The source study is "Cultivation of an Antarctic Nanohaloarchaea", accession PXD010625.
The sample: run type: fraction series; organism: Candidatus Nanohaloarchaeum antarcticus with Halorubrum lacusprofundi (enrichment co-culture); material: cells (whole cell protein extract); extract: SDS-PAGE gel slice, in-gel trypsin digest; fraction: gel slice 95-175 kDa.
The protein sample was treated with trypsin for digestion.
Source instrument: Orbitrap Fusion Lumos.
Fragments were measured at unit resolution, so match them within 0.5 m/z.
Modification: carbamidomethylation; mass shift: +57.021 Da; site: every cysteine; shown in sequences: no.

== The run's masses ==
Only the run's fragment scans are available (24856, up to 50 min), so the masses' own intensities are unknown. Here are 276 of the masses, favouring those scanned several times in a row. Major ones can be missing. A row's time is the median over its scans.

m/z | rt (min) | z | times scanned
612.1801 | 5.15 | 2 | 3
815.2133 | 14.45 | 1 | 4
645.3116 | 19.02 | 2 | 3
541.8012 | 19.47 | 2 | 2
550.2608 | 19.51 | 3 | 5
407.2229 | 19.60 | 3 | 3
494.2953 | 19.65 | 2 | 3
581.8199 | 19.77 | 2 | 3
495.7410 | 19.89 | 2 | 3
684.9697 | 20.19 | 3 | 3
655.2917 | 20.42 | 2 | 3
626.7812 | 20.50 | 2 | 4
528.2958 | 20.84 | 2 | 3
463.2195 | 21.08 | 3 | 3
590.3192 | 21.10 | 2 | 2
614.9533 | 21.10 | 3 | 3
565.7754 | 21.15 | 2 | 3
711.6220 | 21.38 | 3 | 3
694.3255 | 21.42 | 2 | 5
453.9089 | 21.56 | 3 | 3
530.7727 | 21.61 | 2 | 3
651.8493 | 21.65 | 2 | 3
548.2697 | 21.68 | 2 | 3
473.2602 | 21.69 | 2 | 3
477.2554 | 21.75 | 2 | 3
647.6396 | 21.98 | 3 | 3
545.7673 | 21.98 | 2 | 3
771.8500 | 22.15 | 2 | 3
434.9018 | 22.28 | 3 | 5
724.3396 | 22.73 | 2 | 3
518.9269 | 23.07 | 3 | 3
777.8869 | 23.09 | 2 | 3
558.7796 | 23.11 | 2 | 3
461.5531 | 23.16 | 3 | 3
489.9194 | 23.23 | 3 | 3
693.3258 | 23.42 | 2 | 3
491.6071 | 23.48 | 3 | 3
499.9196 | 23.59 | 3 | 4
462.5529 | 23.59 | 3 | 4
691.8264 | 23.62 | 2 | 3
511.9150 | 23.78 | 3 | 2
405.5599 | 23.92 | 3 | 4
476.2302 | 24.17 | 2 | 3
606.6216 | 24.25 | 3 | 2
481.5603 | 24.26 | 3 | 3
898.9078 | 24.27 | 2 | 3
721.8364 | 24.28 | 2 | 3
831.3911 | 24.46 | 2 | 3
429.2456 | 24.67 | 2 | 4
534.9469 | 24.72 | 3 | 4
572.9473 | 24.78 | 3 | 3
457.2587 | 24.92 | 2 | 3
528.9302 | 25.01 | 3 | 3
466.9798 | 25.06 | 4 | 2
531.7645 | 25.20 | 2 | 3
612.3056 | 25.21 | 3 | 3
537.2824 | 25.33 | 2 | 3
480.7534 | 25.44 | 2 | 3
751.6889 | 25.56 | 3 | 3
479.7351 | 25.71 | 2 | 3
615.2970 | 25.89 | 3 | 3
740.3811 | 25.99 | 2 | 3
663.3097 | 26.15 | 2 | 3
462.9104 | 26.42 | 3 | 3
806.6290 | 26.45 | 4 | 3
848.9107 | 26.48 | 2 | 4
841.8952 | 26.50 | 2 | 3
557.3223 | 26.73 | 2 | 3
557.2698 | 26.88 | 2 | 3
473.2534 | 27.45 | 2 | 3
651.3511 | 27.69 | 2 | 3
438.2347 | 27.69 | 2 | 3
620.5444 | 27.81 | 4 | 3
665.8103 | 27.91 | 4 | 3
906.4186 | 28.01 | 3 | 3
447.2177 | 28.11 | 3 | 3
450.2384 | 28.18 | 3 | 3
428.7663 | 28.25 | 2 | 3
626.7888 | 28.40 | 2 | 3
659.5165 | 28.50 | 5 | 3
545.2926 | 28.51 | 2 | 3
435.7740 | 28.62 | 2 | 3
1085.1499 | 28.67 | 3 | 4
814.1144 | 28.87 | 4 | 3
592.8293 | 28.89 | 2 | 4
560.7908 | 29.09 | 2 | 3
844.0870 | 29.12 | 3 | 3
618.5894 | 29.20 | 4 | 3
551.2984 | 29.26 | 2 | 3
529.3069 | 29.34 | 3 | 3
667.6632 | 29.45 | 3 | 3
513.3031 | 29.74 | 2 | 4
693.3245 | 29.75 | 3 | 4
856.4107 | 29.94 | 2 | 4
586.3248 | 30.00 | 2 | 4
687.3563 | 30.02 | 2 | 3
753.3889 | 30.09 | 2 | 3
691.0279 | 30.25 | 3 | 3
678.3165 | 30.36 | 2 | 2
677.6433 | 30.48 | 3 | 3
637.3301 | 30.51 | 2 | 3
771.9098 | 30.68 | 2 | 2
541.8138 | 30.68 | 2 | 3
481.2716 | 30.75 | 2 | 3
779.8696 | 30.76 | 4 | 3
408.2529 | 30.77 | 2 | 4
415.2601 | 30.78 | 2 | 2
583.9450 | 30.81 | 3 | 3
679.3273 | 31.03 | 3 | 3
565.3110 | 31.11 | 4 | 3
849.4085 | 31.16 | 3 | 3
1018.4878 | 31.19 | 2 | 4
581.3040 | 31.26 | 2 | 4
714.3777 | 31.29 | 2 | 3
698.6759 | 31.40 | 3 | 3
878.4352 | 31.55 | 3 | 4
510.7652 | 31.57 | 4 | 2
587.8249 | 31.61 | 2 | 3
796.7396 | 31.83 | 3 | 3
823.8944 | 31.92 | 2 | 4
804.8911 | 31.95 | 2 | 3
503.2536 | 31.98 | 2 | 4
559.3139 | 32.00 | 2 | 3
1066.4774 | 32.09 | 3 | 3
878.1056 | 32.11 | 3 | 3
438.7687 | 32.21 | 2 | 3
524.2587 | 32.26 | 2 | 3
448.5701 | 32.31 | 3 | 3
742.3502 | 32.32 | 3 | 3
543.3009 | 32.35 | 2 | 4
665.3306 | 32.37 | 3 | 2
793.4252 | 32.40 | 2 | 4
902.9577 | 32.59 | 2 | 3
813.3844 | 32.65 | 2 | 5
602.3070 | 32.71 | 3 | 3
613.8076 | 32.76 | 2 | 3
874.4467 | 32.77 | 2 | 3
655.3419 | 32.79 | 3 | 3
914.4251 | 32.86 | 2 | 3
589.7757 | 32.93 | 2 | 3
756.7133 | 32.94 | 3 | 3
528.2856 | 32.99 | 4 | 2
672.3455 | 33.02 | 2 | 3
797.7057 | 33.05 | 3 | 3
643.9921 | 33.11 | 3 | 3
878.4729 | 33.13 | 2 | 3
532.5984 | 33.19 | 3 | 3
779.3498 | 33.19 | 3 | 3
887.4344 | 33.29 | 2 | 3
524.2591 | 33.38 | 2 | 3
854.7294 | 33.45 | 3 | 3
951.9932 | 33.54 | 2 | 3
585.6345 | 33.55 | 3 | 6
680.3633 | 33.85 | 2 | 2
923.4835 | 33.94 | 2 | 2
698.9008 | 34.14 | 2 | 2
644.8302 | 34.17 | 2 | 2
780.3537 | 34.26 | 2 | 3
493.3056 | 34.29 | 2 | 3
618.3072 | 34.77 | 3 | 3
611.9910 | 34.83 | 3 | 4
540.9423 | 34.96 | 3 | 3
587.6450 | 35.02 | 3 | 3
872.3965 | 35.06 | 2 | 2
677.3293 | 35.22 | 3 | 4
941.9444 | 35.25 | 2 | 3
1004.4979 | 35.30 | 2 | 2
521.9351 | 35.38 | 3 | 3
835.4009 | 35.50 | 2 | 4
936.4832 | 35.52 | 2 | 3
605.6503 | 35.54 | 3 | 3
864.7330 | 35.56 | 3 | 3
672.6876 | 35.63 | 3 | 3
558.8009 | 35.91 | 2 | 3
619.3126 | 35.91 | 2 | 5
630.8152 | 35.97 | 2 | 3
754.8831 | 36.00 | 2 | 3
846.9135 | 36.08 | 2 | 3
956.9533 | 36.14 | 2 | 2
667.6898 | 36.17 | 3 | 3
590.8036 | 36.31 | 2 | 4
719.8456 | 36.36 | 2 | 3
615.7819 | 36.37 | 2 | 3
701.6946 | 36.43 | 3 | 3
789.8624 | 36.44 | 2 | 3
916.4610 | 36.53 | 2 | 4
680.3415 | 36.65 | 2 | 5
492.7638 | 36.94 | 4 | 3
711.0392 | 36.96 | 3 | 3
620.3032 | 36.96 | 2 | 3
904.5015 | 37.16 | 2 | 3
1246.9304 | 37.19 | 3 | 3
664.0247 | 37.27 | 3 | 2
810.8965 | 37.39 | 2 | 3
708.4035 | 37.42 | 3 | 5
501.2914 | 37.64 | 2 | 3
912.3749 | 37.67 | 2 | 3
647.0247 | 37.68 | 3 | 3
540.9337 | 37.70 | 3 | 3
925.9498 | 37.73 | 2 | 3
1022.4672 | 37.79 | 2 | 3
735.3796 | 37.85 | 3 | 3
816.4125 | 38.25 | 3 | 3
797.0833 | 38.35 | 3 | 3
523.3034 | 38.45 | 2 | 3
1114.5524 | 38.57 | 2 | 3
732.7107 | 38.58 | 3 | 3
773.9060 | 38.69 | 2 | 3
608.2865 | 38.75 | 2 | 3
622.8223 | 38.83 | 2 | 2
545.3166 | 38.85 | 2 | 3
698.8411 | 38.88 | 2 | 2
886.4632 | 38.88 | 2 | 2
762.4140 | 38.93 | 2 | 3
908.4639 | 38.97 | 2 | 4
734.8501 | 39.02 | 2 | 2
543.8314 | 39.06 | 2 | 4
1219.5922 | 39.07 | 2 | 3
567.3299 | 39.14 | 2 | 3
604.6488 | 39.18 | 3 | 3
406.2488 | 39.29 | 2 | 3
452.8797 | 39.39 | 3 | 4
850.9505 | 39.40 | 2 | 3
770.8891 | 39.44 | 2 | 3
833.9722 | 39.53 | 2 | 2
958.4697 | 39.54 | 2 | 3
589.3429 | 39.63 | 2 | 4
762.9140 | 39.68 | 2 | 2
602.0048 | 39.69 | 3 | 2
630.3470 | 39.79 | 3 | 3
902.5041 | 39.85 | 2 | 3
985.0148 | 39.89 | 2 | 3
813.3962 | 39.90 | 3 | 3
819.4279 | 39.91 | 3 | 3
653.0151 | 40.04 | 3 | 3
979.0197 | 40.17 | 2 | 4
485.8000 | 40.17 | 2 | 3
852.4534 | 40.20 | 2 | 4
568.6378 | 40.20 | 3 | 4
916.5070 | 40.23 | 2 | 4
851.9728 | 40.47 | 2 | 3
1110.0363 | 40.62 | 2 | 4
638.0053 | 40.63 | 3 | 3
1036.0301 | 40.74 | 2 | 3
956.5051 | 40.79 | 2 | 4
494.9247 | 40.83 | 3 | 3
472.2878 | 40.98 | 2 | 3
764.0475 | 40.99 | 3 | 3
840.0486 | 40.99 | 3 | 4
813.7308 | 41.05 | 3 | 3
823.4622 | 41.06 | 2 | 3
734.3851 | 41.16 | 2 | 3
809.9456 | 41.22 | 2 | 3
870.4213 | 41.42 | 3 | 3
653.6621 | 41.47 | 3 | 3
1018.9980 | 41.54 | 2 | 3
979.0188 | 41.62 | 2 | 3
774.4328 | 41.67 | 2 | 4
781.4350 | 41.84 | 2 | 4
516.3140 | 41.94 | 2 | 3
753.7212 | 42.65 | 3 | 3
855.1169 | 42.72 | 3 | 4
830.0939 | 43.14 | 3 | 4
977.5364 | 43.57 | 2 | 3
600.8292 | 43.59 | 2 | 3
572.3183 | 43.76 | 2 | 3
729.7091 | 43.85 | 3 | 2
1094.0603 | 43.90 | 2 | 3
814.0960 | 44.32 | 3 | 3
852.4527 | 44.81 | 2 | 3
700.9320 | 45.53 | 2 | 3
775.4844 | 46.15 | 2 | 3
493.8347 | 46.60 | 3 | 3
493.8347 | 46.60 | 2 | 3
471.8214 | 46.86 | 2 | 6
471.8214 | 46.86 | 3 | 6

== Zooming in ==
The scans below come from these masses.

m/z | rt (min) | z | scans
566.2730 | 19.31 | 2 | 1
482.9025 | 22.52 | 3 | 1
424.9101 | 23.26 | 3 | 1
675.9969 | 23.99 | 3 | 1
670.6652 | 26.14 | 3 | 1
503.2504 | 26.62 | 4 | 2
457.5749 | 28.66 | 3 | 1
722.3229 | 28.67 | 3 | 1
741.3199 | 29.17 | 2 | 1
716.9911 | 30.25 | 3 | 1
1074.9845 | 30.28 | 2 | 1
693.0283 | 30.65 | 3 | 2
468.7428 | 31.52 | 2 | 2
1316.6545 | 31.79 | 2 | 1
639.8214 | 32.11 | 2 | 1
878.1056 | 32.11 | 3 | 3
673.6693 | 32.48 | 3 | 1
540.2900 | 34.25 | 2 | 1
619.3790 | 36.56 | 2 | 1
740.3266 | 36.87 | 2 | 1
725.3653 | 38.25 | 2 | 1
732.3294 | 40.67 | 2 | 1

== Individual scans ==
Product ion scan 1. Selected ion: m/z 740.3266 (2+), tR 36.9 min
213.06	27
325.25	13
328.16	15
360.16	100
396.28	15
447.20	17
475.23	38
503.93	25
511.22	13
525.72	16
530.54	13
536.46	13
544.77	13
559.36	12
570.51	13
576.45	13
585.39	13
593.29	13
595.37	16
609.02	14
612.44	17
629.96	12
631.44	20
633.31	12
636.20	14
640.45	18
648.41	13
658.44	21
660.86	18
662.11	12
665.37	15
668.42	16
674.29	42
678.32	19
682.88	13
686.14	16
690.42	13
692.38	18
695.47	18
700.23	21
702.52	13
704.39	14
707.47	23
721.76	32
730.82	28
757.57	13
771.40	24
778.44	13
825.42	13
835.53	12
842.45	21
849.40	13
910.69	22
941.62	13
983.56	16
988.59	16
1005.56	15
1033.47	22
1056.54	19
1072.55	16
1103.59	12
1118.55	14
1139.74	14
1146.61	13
Annotation:
360.16	y3
447.20	b3
475.23	y4
658.44	b5
771.40	b6
825.42	b7-NH3
842.45	b7
1005.56	b8
1033.47	y9
Best candidate: WLM(ox)PNLAYDPDE
P(correct): 0.98

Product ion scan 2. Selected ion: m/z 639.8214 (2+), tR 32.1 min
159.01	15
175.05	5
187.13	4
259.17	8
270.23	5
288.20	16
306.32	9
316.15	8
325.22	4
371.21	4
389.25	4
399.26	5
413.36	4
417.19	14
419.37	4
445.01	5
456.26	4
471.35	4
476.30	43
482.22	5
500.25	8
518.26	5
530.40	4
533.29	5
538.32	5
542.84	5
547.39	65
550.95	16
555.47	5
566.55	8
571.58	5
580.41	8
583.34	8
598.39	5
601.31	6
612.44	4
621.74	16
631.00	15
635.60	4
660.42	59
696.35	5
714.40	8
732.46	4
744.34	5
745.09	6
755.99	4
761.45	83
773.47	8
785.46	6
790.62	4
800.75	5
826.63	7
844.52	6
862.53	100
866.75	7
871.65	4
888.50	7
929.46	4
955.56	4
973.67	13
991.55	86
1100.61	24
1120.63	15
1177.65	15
Annotation:
159.01	b2
175.05	y1
270.23	b3-H2O
288.20	b3
306.32	y2
389.25	a4
399.26	b4-H2O
417.19	b4
419.37	y3
476.30	y4
500.25	b5-H2O
518.26	b5
530.40	y5-NH3
547.39	y5
601.31	b6-H2O
631.00	p-H2O++
660.42	y6
714.40	b7-H2O
732.46	b7
761.45	y7
785.46	b8-H2O
844.52	y8-H2O
862.53	y8
955.56	b10-H2O
973.67	b10
991.55	y9
1120.63	y10
1177.65	y11
Best candidate: TGEETTLAGIMR
P(correct): 0.99

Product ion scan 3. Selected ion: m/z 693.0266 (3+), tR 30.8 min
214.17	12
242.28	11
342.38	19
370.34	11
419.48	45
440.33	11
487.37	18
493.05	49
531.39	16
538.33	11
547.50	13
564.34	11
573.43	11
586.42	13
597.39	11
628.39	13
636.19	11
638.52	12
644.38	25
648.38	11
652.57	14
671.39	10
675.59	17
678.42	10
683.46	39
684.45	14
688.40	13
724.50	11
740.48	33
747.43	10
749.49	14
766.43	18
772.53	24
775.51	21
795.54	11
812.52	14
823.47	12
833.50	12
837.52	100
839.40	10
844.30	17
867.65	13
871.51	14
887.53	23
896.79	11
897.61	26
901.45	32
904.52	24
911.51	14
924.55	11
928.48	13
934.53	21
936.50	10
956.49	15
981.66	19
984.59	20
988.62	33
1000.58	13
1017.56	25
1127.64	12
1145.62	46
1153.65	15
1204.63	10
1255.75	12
Annotation:
214.17	b2
342.38	y6++
419.48	y8++
487.37	y4
538.33	b6
586.42	y5
683.46	y6
684.45	y6 isotope
724.50	b8
740.48	y7
795.54	a9
823.47	b9
837.52	y8
924.55	y9 or b10
981.66	y10
1153.65	y12 or b13
Best candidate: VNAPGVADVTGDGSPGPVVVNR
P(correct): 0.99

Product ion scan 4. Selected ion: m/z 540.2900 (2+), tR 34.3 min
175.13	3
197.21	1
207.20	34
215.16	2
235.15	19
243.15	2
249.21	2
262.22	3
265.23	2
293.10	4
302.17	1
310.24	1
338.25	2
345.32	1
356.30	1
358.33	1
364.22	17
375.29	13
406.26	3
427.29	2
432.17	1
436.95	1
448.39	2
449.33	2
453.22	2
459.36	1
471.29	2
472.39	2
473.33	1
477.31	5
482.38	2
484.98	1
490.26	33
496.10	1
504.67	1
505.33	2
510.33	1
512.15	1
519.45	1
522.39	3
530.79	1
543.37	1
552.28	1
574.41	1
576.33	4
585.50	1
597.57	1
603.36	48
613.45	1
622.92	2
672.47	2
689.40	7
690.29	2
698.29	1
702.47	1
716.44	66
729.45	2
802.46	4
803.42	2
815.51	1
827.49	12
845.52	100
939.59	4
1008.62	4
Annotation:
175.13	y1
207.20	a2
235.15	b2
262.22	y2
364.22	b3
375.29	y3
449.33	a4
477.31	b4
490.26	y4
603.36	y5
716.44	y6
827.49	y7-H2O
845.52	y7
1008.62	y8
Best candidate: AYELLDLSR
P(correct): 0.99

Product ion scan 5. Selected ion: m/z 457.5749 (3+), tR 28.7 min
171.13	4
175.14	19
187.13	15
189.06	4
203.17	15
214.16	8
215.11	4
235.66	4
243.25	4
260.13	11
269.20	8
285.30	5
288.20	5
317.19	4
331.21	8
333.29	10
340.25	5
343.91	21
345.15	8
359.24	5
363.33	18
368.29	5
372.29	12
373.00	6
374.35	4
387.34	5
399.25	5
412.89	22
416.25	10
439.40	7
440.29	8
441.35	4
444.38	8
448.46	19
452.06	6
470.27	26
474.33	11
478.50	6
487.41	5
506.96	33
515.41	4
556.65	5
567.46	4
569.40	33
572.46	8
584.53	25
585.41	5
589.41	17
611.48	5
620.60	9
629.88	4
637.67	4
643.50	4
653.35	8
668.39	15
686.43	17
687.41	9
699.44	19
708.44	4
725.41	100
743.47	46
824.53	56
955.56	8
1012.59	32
Annotation:
175.14	y1
203.17	b2
235.66	y4++
260.13	b3
285.30	y5++
331.21	a4
333.29	y3
359.24	b4
363.33	y7++
412.89	y8++
416.25	b5
470.27	y4
478.50	y9++
506.96	y10++
569.40	y5
620.60	y13++
668.39	y6
708.44	y7-NH3
725.41	y7
824.53	y8
955.56	y9
1012.59	y10
Best candidate: MAGVGMVGVVHASR
P(correct): 0.90

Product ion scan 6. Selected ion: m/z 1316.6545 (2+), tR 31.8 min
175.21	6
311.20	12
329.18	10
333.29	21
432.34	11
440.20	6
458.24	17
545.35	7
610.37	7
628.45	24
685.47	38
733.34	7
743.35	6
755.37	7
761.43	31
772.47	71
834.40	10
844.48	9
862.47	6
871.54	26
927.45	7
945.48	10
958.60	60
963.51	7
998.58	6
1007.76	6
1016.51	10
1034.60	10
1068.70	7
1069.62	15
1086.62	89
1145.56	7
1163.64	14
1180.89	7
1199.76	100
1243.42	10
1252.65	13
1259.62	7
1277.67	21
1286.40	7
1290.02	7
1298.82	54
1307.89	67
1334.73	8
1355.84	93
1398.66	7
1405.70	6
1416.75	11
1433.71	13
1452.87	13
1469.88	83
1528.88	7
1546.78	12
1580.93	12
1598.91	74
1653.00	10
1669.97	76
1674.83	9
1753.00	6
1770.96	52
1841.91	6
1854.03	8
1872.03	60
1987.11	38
Annotation:
175.21	y1
311.20	b3-H2O
329.18	b3
333.29	y3
432.34	y4
440.20	b4-H2O
458.24	b4
545.35	b5
610.37	y6-H2O
628.45	y6
685.47	y7
733.34	a7
743.35	b7-H2O
755.37	y8-NH3
761.43	b7
772.47	y8
834.40	a8
844.48	b8-H2O
862.47	b8
871.54	y9
945.48	b9-H2O
958.60	y10
963.51	b9
1016.51	b10-H2O
1034.60	b10
1068.70	y11-H2O
1069.62	y11-NH3
1086.62	y11
1145.56	b11-H2O
1163.64	b11
1199.76	y12
1243.42	y25-H2O++
1259.62	b12-H2O
1277.67	b12
1298.82	y13
1307.89	p-H2O++
1334.73	b13
1355.84	y14
1405.70	a14
1416.75	b14-NH3
1433.71	b14
1452.87	y15-NH3
1469.88	y15
1528.88	b15-H2O
1546.78	b15
1580.93	y16-H2O
1598.91	y16
1653.00	y17-NH3
1669.97	y17
1674.83	b16
1753.00	y18-H2O
1770.96	y18
1854.03	y19-H2O
1872.03	y19
1987.11	y20
Best candidate: (ac)-SKAESTDTTAENGVIQSVSGPVVSAR
P(correct): 0.90
Close rivals: SK(ac)AESTDTTAENGVIQSVSGPVVSAR (prob. 0.10)
The site of the modification is ambiguous.

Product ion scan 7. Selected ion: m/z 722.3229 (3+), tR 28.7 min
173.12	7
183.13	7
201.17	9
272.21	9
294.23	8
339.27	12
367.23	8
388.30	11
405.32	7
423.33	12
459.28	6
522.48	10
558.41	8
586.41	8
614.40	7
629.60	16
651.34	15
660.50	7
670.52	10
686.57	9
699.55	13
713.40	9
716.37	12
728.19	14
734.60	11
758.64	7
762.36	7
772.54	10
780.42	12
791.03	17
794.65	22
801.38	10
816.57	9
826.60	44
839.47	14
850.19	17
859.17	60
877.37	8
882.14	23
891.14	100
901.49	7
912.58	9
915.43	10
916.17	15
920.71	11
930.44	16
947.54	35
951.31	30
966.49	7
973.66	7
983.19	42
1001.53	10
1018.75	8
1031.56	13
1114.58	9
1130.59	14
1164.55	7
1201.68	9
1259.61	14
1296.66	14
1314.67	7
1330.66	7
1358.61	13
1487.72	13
Annotation:
173.12	a2
183.13	b2-H2O
201.17	b2
272.21	b3
294.23	y2
367.23	b4-H2O
405.32	y3-H2O
423.33	y3
522.48	y4
651.34	y5
716.37	p-H2O+++
734.60	y12++
762.36	y6-H2O
780.42	y6
791.03	y13++
826.60	y14++
891.14	y15++
947.54	y16++
966.49	y8
983.19	y17++
1018.75	y18++
1296.66	b12-H2O
1314.67	b12
Best candidate: EAAIEALRDDDDAEEVEM(ox)K
P(correct): 0.99

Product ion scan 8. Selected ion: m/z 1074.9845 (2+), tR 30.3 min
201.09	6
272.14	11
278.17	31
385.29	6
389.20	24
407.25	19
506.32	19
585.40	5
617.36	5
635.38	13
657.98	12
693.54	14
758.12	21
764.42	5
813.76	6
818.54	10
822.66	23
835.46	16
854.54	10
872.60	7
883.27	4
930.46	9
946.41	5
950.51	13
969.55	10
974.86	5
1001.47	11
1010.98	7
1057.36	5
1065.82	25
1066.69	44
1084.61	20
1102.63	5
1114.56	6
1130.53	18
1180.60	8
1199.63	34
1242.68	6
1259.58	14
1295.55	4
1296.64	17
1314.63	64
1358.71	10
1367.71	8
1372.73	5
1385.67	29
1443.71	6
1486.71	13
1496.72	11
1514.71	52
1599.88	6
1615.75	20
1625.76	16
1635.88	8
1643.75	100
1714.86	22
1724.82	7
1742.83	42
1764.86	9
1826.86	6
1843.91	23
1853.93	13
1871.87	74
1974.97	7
Compared with scan 7, this peptide measures about 15.99 Da lighter. Recurring here: scan 7's b2, b3 and b12. Moved by the same mass: scan 7's y2 to 278.17, y3 to 407.25, y4 to 506.32, y5 to 635.38, y6 to 764.42.
Annotation:
201.09	b2
272.14	b3
278.17	y2
385.29	b4
389.20	y3-H2O
407.25	y3
506.32	y4
585.40	b6
617.36	y5-H2O
635.38	y5
657.98	b12++
693.54	b13++
758.12	b14++
764.42	y6
818.54	y14++
822.66	b15++
835.46	y7
854.54	b8
883.27	y15++
930.46	y16-H2O++
950.51	y8
969.55	b9
974.86	y17++
1001.47	y18-H2O++
1065.82	p-H2O++
1084.61	b10
1180.60	y10
1199.63	b11
1295.55	y11
1296.64	b12-H2O
1314.63	b12
1367.71	b13-H2O
1385.67	b13
1486.71	a14
1496.72	b14-H2O
1514.71	b14
1615.75	a15
1625.76	b15-H2O
1635.88	y14
1643.75	b15
1714.86	a16
1724.82	b16-H2O
1742.83	b16
1764.86	y15
1843.91	a17
1853.93	b17-H2O
1871.87	b17
1974.97	a18
Best candidate: EAAIEALRDDDDAEEVEMK
P(correct): 0.99

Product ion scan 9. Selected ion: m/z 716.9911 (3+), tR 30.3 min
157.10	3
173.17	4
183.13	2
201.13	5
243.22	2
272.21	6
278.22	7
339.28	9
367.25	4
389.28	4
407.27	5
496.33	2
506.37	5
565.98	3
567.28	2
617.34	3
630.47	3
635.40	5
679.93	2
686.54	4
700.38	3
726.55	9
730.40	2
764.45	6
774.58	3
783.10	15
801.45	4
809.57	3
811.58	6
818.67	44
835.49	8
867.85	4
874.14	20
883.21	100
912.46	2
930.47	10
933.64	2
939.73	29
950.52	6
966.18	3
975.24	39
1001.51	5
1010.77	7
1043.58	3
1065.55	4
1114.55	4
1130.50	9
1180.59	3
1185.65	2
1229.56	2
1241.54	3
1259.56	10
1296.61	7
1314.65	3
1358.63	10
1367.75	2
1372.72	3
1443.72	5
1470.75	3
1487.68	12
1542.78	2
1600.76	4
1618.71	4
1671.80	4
Same neutral mass as scan 8, at another charge and at about the same time. Shared peaks include that scan's y5, y6, y7, y8, y10, y14++, y15++ and y17++.
Annotation:
173.17	a2
183.13	b2-H2O
201.13	b2
272.21	b3
278.22	y2
367.25	b4-H2O
389.28	y3-H2O
407.27	y3
496.33	b5-H2O
506.37	y4
567.28	b6-H2O
617.34	y5-H2O
635.40	y5
726.55	y12++
764.45	y6
783.10	y13++
809.57	y14-H2O++
818.67	y14++
835.49	y7
874.14	y15-H2O++
883.21	y15++
930.47	y16-H2O++
939.73	y16++
950.52	y8
975.24	y17++
1010.77	y18++
1065.55	y9
1180.59	y10
1314.65	b12
1367.75	b13-H2O
Best candidate: EAAIEALRDDDDAEEVEMK
P(correct): 0.99

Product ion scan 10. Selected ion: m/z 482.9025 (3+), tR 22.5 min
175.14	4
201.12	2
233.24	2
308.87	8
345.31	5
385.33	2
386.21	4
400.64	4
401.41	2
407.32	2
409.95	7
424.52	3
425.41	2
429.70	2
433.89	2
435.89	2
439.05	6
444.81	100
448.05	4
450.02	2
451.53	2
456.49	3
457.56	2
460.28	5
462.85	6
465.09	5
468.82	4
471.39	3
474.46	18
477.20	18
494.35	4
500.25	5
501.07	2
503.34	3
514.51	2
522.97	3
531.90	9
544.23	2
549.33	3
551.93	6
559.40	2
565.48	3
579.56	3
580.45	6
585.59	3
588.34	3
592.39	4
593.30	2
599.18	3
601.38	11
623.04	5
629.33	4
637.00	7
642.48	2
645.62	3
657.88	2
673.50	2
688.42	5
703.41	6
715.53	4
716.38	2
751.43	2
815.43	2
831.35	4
Annotation:
175.14	y1
201.12	a2
308.87	y5++
345.31	y3
385.33	b3
444.81	y11+++
460.28	y4
474.46	y8++
477.20	p-H2O+++
494.35	b8++
500.25	b4
501.07	b4 isotope
531.90	y9++
629.33	b5
831.35	b7
Best candidate: DLRDESDRDGIR
P(correct): 0.85
Close rivals: DIRDESDRDGIR (prob. 0.10)
These differ only by I and L, which have the same mass.

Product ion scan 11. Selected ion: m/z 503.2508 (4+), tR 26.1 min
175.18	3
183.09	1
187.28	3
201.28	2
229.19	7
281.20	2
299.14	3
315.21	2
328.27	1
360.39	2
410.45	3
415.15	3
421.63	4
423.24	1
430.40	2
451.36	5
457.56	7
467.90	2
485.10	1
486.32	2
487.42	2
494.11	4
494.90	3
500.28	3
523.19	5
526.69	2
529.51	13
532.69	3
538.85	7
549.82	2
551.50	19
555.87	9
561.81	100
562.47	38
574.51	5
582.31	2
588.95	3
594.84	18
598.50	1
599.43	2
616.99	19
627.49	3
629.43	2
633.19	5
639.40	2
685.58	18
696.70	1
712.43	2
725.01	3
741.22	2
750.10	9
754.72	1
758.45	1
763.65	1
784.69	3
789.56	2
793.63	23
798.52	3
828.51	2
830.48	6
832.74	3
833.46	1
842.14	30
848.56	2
Annotation:
175.18	y1
229.19	b2
487.42	y9++
529.51	y15+++
551.50	y11++
555.87	y16-H2O+++
561.81	y16+++
594.84	y17+++
616.99	y12++
685.58	y13++
750.10	y14++
793.63	y15++
842.14	y16++
Best candidate: IDVPSEHMGAASGEIQGRR
P(correct): 0.99

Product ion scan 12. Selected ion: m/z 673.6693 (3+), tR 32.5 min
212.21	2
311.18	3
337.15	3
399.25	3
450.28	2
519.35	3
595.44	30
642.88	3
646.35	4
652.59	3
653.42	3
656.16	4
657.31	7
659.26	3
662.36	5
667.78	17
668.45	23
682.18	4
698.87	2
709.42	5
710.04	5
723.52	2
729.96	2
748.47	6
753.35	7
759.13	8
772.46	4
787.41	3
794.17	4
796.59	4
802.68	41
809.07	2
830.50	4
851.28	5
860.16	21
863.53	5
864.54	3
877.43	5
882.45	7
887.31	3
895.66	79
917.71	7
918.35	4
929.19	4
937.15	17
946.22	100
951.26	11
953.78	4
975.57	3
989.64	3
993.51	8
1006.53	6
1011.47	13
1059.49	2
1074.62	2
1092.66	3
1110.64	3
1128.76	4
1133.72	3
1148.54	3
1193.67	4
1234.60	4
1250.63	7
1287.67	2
Annotation:
212.21	b2-H2O
399.25	b4-NH3
595.44	y9++
657.31	y5
667.78	p-H2O+++
709.42	y11++
759.13	y12++
772.46	y6
802.68	y13++
830.50	b8
860.16	y14++
895.66	y15++
937.15	y16-H2O++
946.22	y16++
Best candidate: KTADSVIDNFRDVYYGR
P(correct): 0.99

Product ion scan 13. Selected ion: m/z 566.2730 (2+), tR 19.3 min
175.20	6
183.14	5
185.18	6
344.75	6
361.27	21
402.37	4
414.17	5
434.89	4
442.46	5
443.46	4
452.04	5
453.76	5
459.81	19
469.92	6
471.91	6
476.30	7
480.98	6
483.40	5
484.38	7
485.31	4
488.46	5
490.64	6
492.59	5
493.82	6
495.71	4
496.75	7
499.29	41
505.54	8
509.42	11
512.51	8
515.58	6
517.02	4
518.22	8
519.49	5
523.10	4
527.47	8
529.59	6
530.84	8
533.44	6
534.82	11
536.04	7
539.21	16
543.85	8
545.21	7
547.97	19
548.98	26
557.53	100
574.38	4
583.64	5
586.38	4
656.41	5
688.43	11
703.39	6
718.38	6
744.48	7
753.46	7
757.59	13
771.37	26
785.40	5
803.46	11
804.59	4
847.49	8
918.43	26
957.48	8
Annotation:
175.20	y1
361.27	y3
476.30	y4
509.42	b4-H2O
527.47	b4
557.53	p-H2O++
656.41	b5
718.38	y6
753.46	b6-H2O
771.37	b6
847.49	y7
957.48	b8
Best candidate: QREIEDGER
P(correct): 0.95

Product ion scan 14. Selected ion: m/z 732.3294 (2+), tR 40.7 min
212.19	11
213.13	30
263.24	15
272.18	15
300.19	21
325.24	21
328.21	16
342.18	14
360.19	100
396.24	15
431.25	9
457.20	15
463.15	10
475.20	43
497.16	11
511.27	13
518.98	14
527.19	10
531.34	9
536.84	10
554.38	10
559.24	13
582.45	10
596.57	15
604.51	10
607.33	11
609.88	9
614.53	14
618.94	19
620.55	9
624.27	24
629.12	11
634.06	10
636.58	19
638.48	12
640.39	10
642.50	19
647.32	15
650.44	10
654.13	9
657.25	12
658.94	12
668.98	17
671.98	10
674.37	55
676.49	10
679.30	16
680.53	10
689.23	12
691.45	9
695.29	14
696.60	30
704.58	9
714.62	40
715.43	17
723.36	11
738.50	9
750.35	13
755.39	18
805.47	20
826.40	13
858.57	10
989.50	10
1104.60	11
Compared with scan 1, this peptide measures about 15.99 Da lighter. Shared peaks include that scan's y3 and y4. Moved by the same mass: that scan's b3 to 431.25, b6 to 755.39, b7 to 826.40, b8 to 989.50.
Annotation:
263.24	y2
272.18	a2
300.19	b2
342.18	y3-H2O
360.19	y3
431.25	b3
457.20	y4-H2O
475.20	y4
624.27	b5-H2O
723.36	p-H2O++
755.39	b6
826.40	b7
989.50	b8
1104.60	b9
Best candidate: WLMPNLAYDPDE
P(correct): 0.99

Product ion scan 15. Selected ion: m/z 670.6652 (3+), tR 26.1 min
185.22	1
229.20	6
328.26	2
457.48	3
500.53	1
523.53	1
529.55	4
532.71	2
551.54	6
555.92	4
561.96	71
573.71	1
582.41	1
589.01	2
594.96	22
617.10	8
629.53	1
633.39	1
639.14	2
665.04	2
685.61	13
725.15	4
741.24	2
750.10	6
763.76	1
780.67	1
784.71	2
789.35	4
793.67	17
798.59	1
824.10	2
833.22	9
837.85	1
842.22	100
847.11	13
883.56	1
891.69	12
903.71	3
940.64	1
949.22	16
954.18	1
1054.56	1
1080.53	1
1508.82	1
Same neutral mass as scan 11, at another charge and at about the same time. Shared peaks include that scan's y12++, y13++, y14++, y15++, y15+++, y16++, y16+++ and y17+++.
Annotation:
229.20	b2
457.48	y13+++
529.55	y15+++
551.54	y11++
561.96	y16+++
594.96	y17+++
617.10	y12++
665.04	p-H2O+++
685.61	y13++
750.10	y14++
793.67	y15++
833.22	y16-H2O++ or y16-NH3++
842.22	y16++
891.69	y17++
949.22	y18++
Best candidate: IDVPSEHMGAASGEIQGRR
P(correct): 0.99

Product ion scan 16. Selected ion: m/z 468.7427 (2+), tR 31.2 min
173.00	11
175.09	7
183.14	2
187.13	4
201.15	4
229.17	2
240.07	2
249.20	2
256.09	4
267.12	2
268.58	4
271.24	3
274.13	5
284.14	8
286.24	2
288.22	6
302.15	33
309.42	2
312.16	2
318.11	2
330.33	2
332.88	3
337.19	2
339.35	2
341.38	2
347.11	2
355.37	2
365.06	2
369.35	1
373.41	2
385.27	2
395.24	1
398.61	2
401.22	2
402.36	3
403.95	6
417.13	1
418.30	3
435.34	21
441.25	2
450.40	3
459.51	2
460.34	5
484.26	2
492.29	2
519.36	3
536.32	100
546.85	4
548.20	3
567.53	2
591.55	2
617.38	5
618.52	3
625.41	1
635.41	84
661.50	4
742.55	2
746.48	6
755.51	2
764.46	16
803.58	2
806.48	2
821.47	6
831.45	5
Annotation:
173.00	b2
175.09	y1
271.24	y2-NH3
274.13	a3
284.14	b3-H2O
288.22	y2
302.15	b3
401.22	b4
418.30	y3-NH3
435.34	y3
519.36	y4-NH3
536.32	y4
617.38	y5-H2O
635.41	y5
746.48	y6-H2O
764.46	y6
821.47	y7
Best candidate: DGEVTFLR
P(correct): 0.99

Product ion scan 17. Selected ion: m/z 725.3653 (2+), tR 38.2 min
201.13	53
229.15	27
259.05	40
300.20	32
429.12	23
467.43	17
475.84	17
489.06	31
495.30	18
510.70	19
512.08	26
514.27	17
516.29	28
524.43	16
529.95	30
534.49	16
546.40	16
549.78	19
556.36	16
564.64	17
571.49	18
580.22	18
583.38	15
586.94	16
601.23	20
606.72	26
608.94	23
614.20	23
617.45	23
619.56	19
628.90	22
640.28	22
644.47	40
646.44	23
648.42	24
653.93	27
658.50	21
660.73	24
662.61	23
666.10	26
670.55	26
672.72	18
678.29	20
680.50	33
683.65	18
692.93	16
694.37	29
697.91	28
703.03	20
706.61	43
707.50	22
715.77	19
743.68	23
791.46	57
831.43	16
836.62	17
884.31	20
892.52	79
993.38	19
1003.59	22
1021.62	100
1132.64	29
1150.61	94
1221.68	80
Annotation:
201.13	a2
229.15	b2
300.20	b3
429.12	b4
516.29	y4
644.47	y5
791.46	y6
892.52	y7
1003.59	y8-H2O
1021.62	y8
1132.64	y9-H2O
1150.61	y9
1221.68	y10
Best candidate: DLAEETFQEIVR
P(correct): 0.99

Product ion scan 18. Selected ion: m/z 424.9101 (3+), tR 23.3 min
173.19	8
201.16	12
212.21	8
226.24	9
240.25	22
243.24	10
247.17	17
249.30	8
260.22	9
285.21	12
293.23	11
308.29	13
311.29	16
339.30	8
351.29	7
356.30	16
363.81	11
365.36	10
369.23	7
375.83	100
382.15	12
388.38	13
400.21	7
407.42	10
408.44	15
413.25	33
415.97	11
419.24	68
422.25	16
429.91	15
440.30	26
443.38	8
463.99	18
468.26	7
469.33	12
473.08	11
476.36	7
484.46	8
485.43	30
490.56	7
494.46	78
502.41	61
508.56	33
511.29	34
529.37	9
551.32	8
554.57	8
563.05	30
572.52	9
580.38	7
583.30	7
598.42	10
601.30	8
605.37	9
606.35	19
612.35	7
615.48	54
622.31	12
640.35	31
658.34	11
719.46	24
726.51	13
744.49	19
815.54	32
Annotation:
260.22	y2
308.29	y5++
388.38	y3
408.44	y7++
419.24	p-H2O+++
440.30	b4-H2O
443.38	b8++
473.08	y8++
502.41	y4
508.56	y9++
511.29	b5-H2O
529.37	b5
572.52	y10++
598.42	y5-NH3
615.48	y5
640.35	b6-H2O
658.34	b6
744.49	y6
815.54	y7
Best candidate: EKAEAELNKLK
P(correct): 0.99

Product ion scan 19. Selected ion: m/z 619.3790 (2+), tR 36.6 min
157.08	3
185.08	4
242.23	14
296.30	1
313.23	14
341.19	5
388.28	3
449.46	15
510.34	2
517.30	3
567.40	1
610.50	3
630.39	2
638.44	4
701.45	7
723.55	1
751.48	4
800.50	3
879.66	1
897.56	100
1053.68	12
Annotation:
157.08	a2
185.08	b2
242.23	b3 or y2-H2O
313.23	a4 or y3-H2O
341.19	b4
388.28	y4
449.46	y9++
517.30	y5
610.50	p-H2O++
630.39	y6
701.45	y7
800.50	y8
897.56	y9
1053.68	y11
Best candidate: ALGVPVALEGALK
P(correct): 0.99

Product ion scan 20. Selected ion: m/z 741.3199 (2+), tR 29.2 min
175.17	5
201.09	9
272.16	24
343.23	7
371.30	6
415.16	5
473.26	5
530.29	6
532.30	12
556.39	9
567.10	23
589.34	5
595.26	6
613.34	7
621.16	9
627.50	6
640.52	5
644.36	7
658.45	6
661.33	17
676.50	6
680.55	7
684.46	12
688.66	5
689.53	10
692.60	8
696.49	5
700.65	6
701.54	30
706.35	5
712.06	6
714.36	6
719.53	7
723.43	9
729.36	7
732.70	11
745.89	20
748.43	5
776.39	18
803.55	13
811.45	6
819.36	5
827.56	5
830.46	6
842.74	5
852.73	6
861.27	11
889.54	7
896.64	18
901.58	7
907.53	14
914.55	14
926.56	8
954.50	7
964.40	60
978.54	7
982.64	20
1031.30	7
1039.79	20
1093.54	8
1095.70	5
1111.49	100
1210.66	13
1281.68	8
Annotation:
175.17	y1
201.09	b2
272.16	b3
343.23	a4
371.30	b4
532.30	y5
556.39	y10++
644.36	y6-NH3
661.33	y6
706.35	b7
776.39	y7
907.53	y8
964.40	y9
1093.54	y10-H2O
1111.49	y10
1210.66	y11
1281.68	y12
Best candidate: AEAVFGMDEGGNER
P(correct): 0.99

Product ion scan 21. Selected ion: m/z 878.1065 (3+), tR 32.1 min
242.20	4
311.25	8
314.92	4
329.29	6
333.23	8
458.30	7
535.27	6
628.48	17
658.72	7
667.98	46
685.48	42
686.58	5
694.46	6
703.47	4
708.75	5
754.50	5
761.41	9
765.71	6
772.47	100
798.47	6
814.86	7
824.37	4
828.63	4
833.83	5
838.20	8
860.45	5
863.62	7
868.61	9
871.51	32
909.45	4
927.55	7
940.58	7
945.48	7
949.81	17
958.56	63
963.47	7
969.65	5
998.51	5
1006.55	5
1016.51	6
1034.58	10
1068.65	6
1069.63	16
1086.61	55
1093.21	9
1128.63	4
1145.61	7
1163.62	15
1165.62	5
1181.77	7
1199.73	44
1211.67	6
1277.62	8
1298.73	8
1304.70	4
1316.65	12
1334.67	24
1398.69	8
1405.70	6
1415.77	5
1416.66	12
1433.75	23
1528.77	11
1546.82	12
The same neutral mass as scan 6, at another charge and at about the same time. The peaks in common include scan 6's y6, y7, y8, y9, y10, y11, y12 and y13.
Annotation:
311.25	b3-H2O
329.29	b3
333.23	y3
458.30	b4
628.48	y6
667.98	b13++
685.48	y7
686.58	y7 isotope
754.50	y8-H2O
761.41	b7
772.47	y8
838.20	b16++
871.51	y9
927.55	y19-H2O++
940.58	y10-H2O
945.48	b9-H2O
958.56	y10
963.47	b9
1006.55	a10
1016.51	b10-H2O
1034.58	b10
1068.65	y11-H2O
1069.63	y11-NH3
1086.61	y11
1145.61	b11-H2O
1163.62	b11
1181.77	y12-H2O
1199.73	y12
1277.62	b12
1298.73	y13
1316.65	b13-H2O
1334.67	b13
1415.77	b14-H2O
1416.66	b14-NH3
1433.75	b14
1528.77	b15-H2O
1546.82	b15
Best candidate: (ac)-SKAESTDTTAENGVIQSVSGPVVSAR
P(correct): 0.65
Close rivals: SK(ac)AESTDTTAENGVIQSVSGPVVSAR (prob. 0.30)
The site of the modification is ambiguous.

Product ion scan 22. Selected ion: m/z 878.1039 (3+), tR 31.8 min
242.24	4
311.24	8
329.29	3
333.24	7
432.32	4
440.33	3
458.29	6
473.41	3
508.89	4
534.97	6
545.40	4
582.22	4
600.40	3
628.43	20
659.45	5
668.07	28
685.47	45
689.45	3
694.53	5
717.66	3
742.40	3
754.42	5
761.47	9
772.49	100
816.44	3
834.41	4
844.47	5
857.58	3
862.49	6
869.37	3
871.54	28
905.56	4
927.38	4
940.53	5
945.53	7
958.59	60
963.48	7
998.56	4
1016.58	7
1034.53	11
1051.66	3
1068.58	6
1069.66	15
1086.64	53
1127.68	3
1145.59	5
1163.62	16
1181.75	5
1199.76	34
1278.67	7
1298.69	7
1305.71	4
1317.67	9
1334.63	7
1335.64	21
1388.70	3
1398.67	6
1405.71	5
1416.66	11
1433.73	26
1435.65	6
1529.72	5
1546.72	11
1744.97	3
The same neutral mass as scan 6, at another charge and at about the same time. The peaks in common include scan 6's y6, y7, y8, y9, y10, y11, y12 and y13.
Annotation:
311.24	b3-H2O
329.29	b3
333.24	y3
432.32	y4
440.33	b4-H2O
458.29	b4
545.40	b5
600.40	y12++
628.43	y6
668.07	b13++
685.47	y7
754.42	y8-H2O
761.47	b7
772.49	y8
834.41	a8
844.47	b8-H2O
862.49	b8
871.54	y9
940.53	y10-H2O
945.53	b9-H2O
958.59	y10
963.48	b9
1016.58	b10-H2O
1034.53	b10
1051.66	b21++
1068.58	y11-H2O
1069.66	y11-NH3
1086.64	y11
1145.59	b11-H2O
1163.62	b11
1181.75	y12-H2O
1199.76	y12
1298.69	y13
1317.67	b13-NH3
1334.63	b13
1416.66	b14-NH3
1433.73	b14
1529.72	b15-NH3
1546.72	b15
Best candidate: (ac)-SKAESTDTTAENGVIQSVSGPVVSAR
P(correct): 0.75
Close rivals: SK(ac)AESTDTTAENGVIQSVSGPVVSAR (prob. 0.25)
The site of the modification is ambiguous.

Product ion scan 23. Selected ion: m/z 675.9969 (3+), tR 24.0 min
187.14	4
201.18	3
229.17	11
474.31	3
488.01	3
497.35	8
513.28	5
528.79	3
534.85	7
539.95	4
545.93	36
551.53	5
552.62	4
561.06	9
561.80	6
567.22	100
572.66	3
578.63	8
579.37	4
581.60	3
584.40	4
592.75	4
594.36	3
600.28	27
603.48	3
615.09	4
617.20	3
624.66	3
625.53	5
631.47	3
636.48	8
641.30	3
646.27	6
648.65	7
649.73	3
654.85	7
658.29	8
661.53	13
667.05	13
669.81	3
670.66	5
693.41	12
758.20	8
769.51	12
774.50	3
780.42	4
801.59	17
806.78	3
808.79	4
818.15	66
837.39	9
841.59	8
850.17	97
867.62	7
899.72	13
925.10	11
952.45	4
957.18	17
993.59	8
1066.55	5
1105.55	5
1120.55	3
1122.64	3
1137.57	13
Compared with scan 11, this peptide measures about 15.99 Da heavier. The peaks in common include scan 11's b2. Moved by the same mass, divided by the ion's charge: scan 11's y12++ to 624.66, y13++ to 693.41, y15++ to 801.59, y16++ to 850.17, y16+++ to 567.22.
Annotation:
229.17	b2
567.22	y16+++
624.66	y12++
641.30	b6
693.41	y13++
758.20	y6
801.59	y15++
850.17	y16++
899.72	y17++
925.10	b8
957.18	y18++
Best candidate: IDVPSEHM(ox)GAASGEIQGRR
P(correct): 0.90

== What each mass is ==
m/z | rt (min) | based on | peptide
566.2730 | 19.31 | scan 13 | QREIEDGER
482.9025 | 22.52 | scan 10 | DLRDESDRDGIR
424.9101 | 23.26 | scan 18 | EKAEAELNKLK
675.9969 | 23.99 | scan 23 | IDVPSEHM(ox)GAASGEIQGRR
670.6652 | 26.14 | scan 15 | IDVPSEHMGAASGEIQGRR
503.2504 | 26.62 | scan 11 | IDVPSEHMGAASGEIQGRR
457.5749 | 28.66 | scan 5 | MAGVGMVGVVHASR
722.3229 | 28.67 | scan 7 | EAAIEALRDDDDAEEVEM(ox)K
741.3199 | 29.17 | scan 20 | AEAVFGMDEGGNER
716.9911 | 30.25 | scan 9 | EAAIEALRDDDDAEEVEMK
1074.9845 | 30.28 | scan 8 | EAAIEALRDDDDAEEVEMK
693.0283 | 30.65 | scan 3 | VNAPGVADVTGDGSPGPVVVNR
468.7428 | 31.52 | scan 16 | DGEVTFLR
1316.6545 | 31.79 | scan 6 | (ac)-SKAESTDTTAENGVIQSVSGPVVSAR (site uncertain)
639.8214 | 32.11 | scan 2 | TGEETTLAGIMR
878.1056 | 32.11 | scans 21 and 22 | (ac)-SKAESTDTTAENGVIQSVSGPVVSAR (site uncertain)
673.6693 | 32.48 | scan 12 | KTADSVIDNFRDVYYGR
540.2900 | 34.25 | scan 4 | AYELLDLSR
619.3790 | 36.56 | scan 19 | ALGVPVALEGALK
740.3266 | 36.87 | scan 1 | WLM(ox)PNLAYDPDE
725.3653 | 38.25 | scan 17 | DLAEETFQEIVR
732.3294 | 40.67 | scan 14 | WLMPNLAYDPDE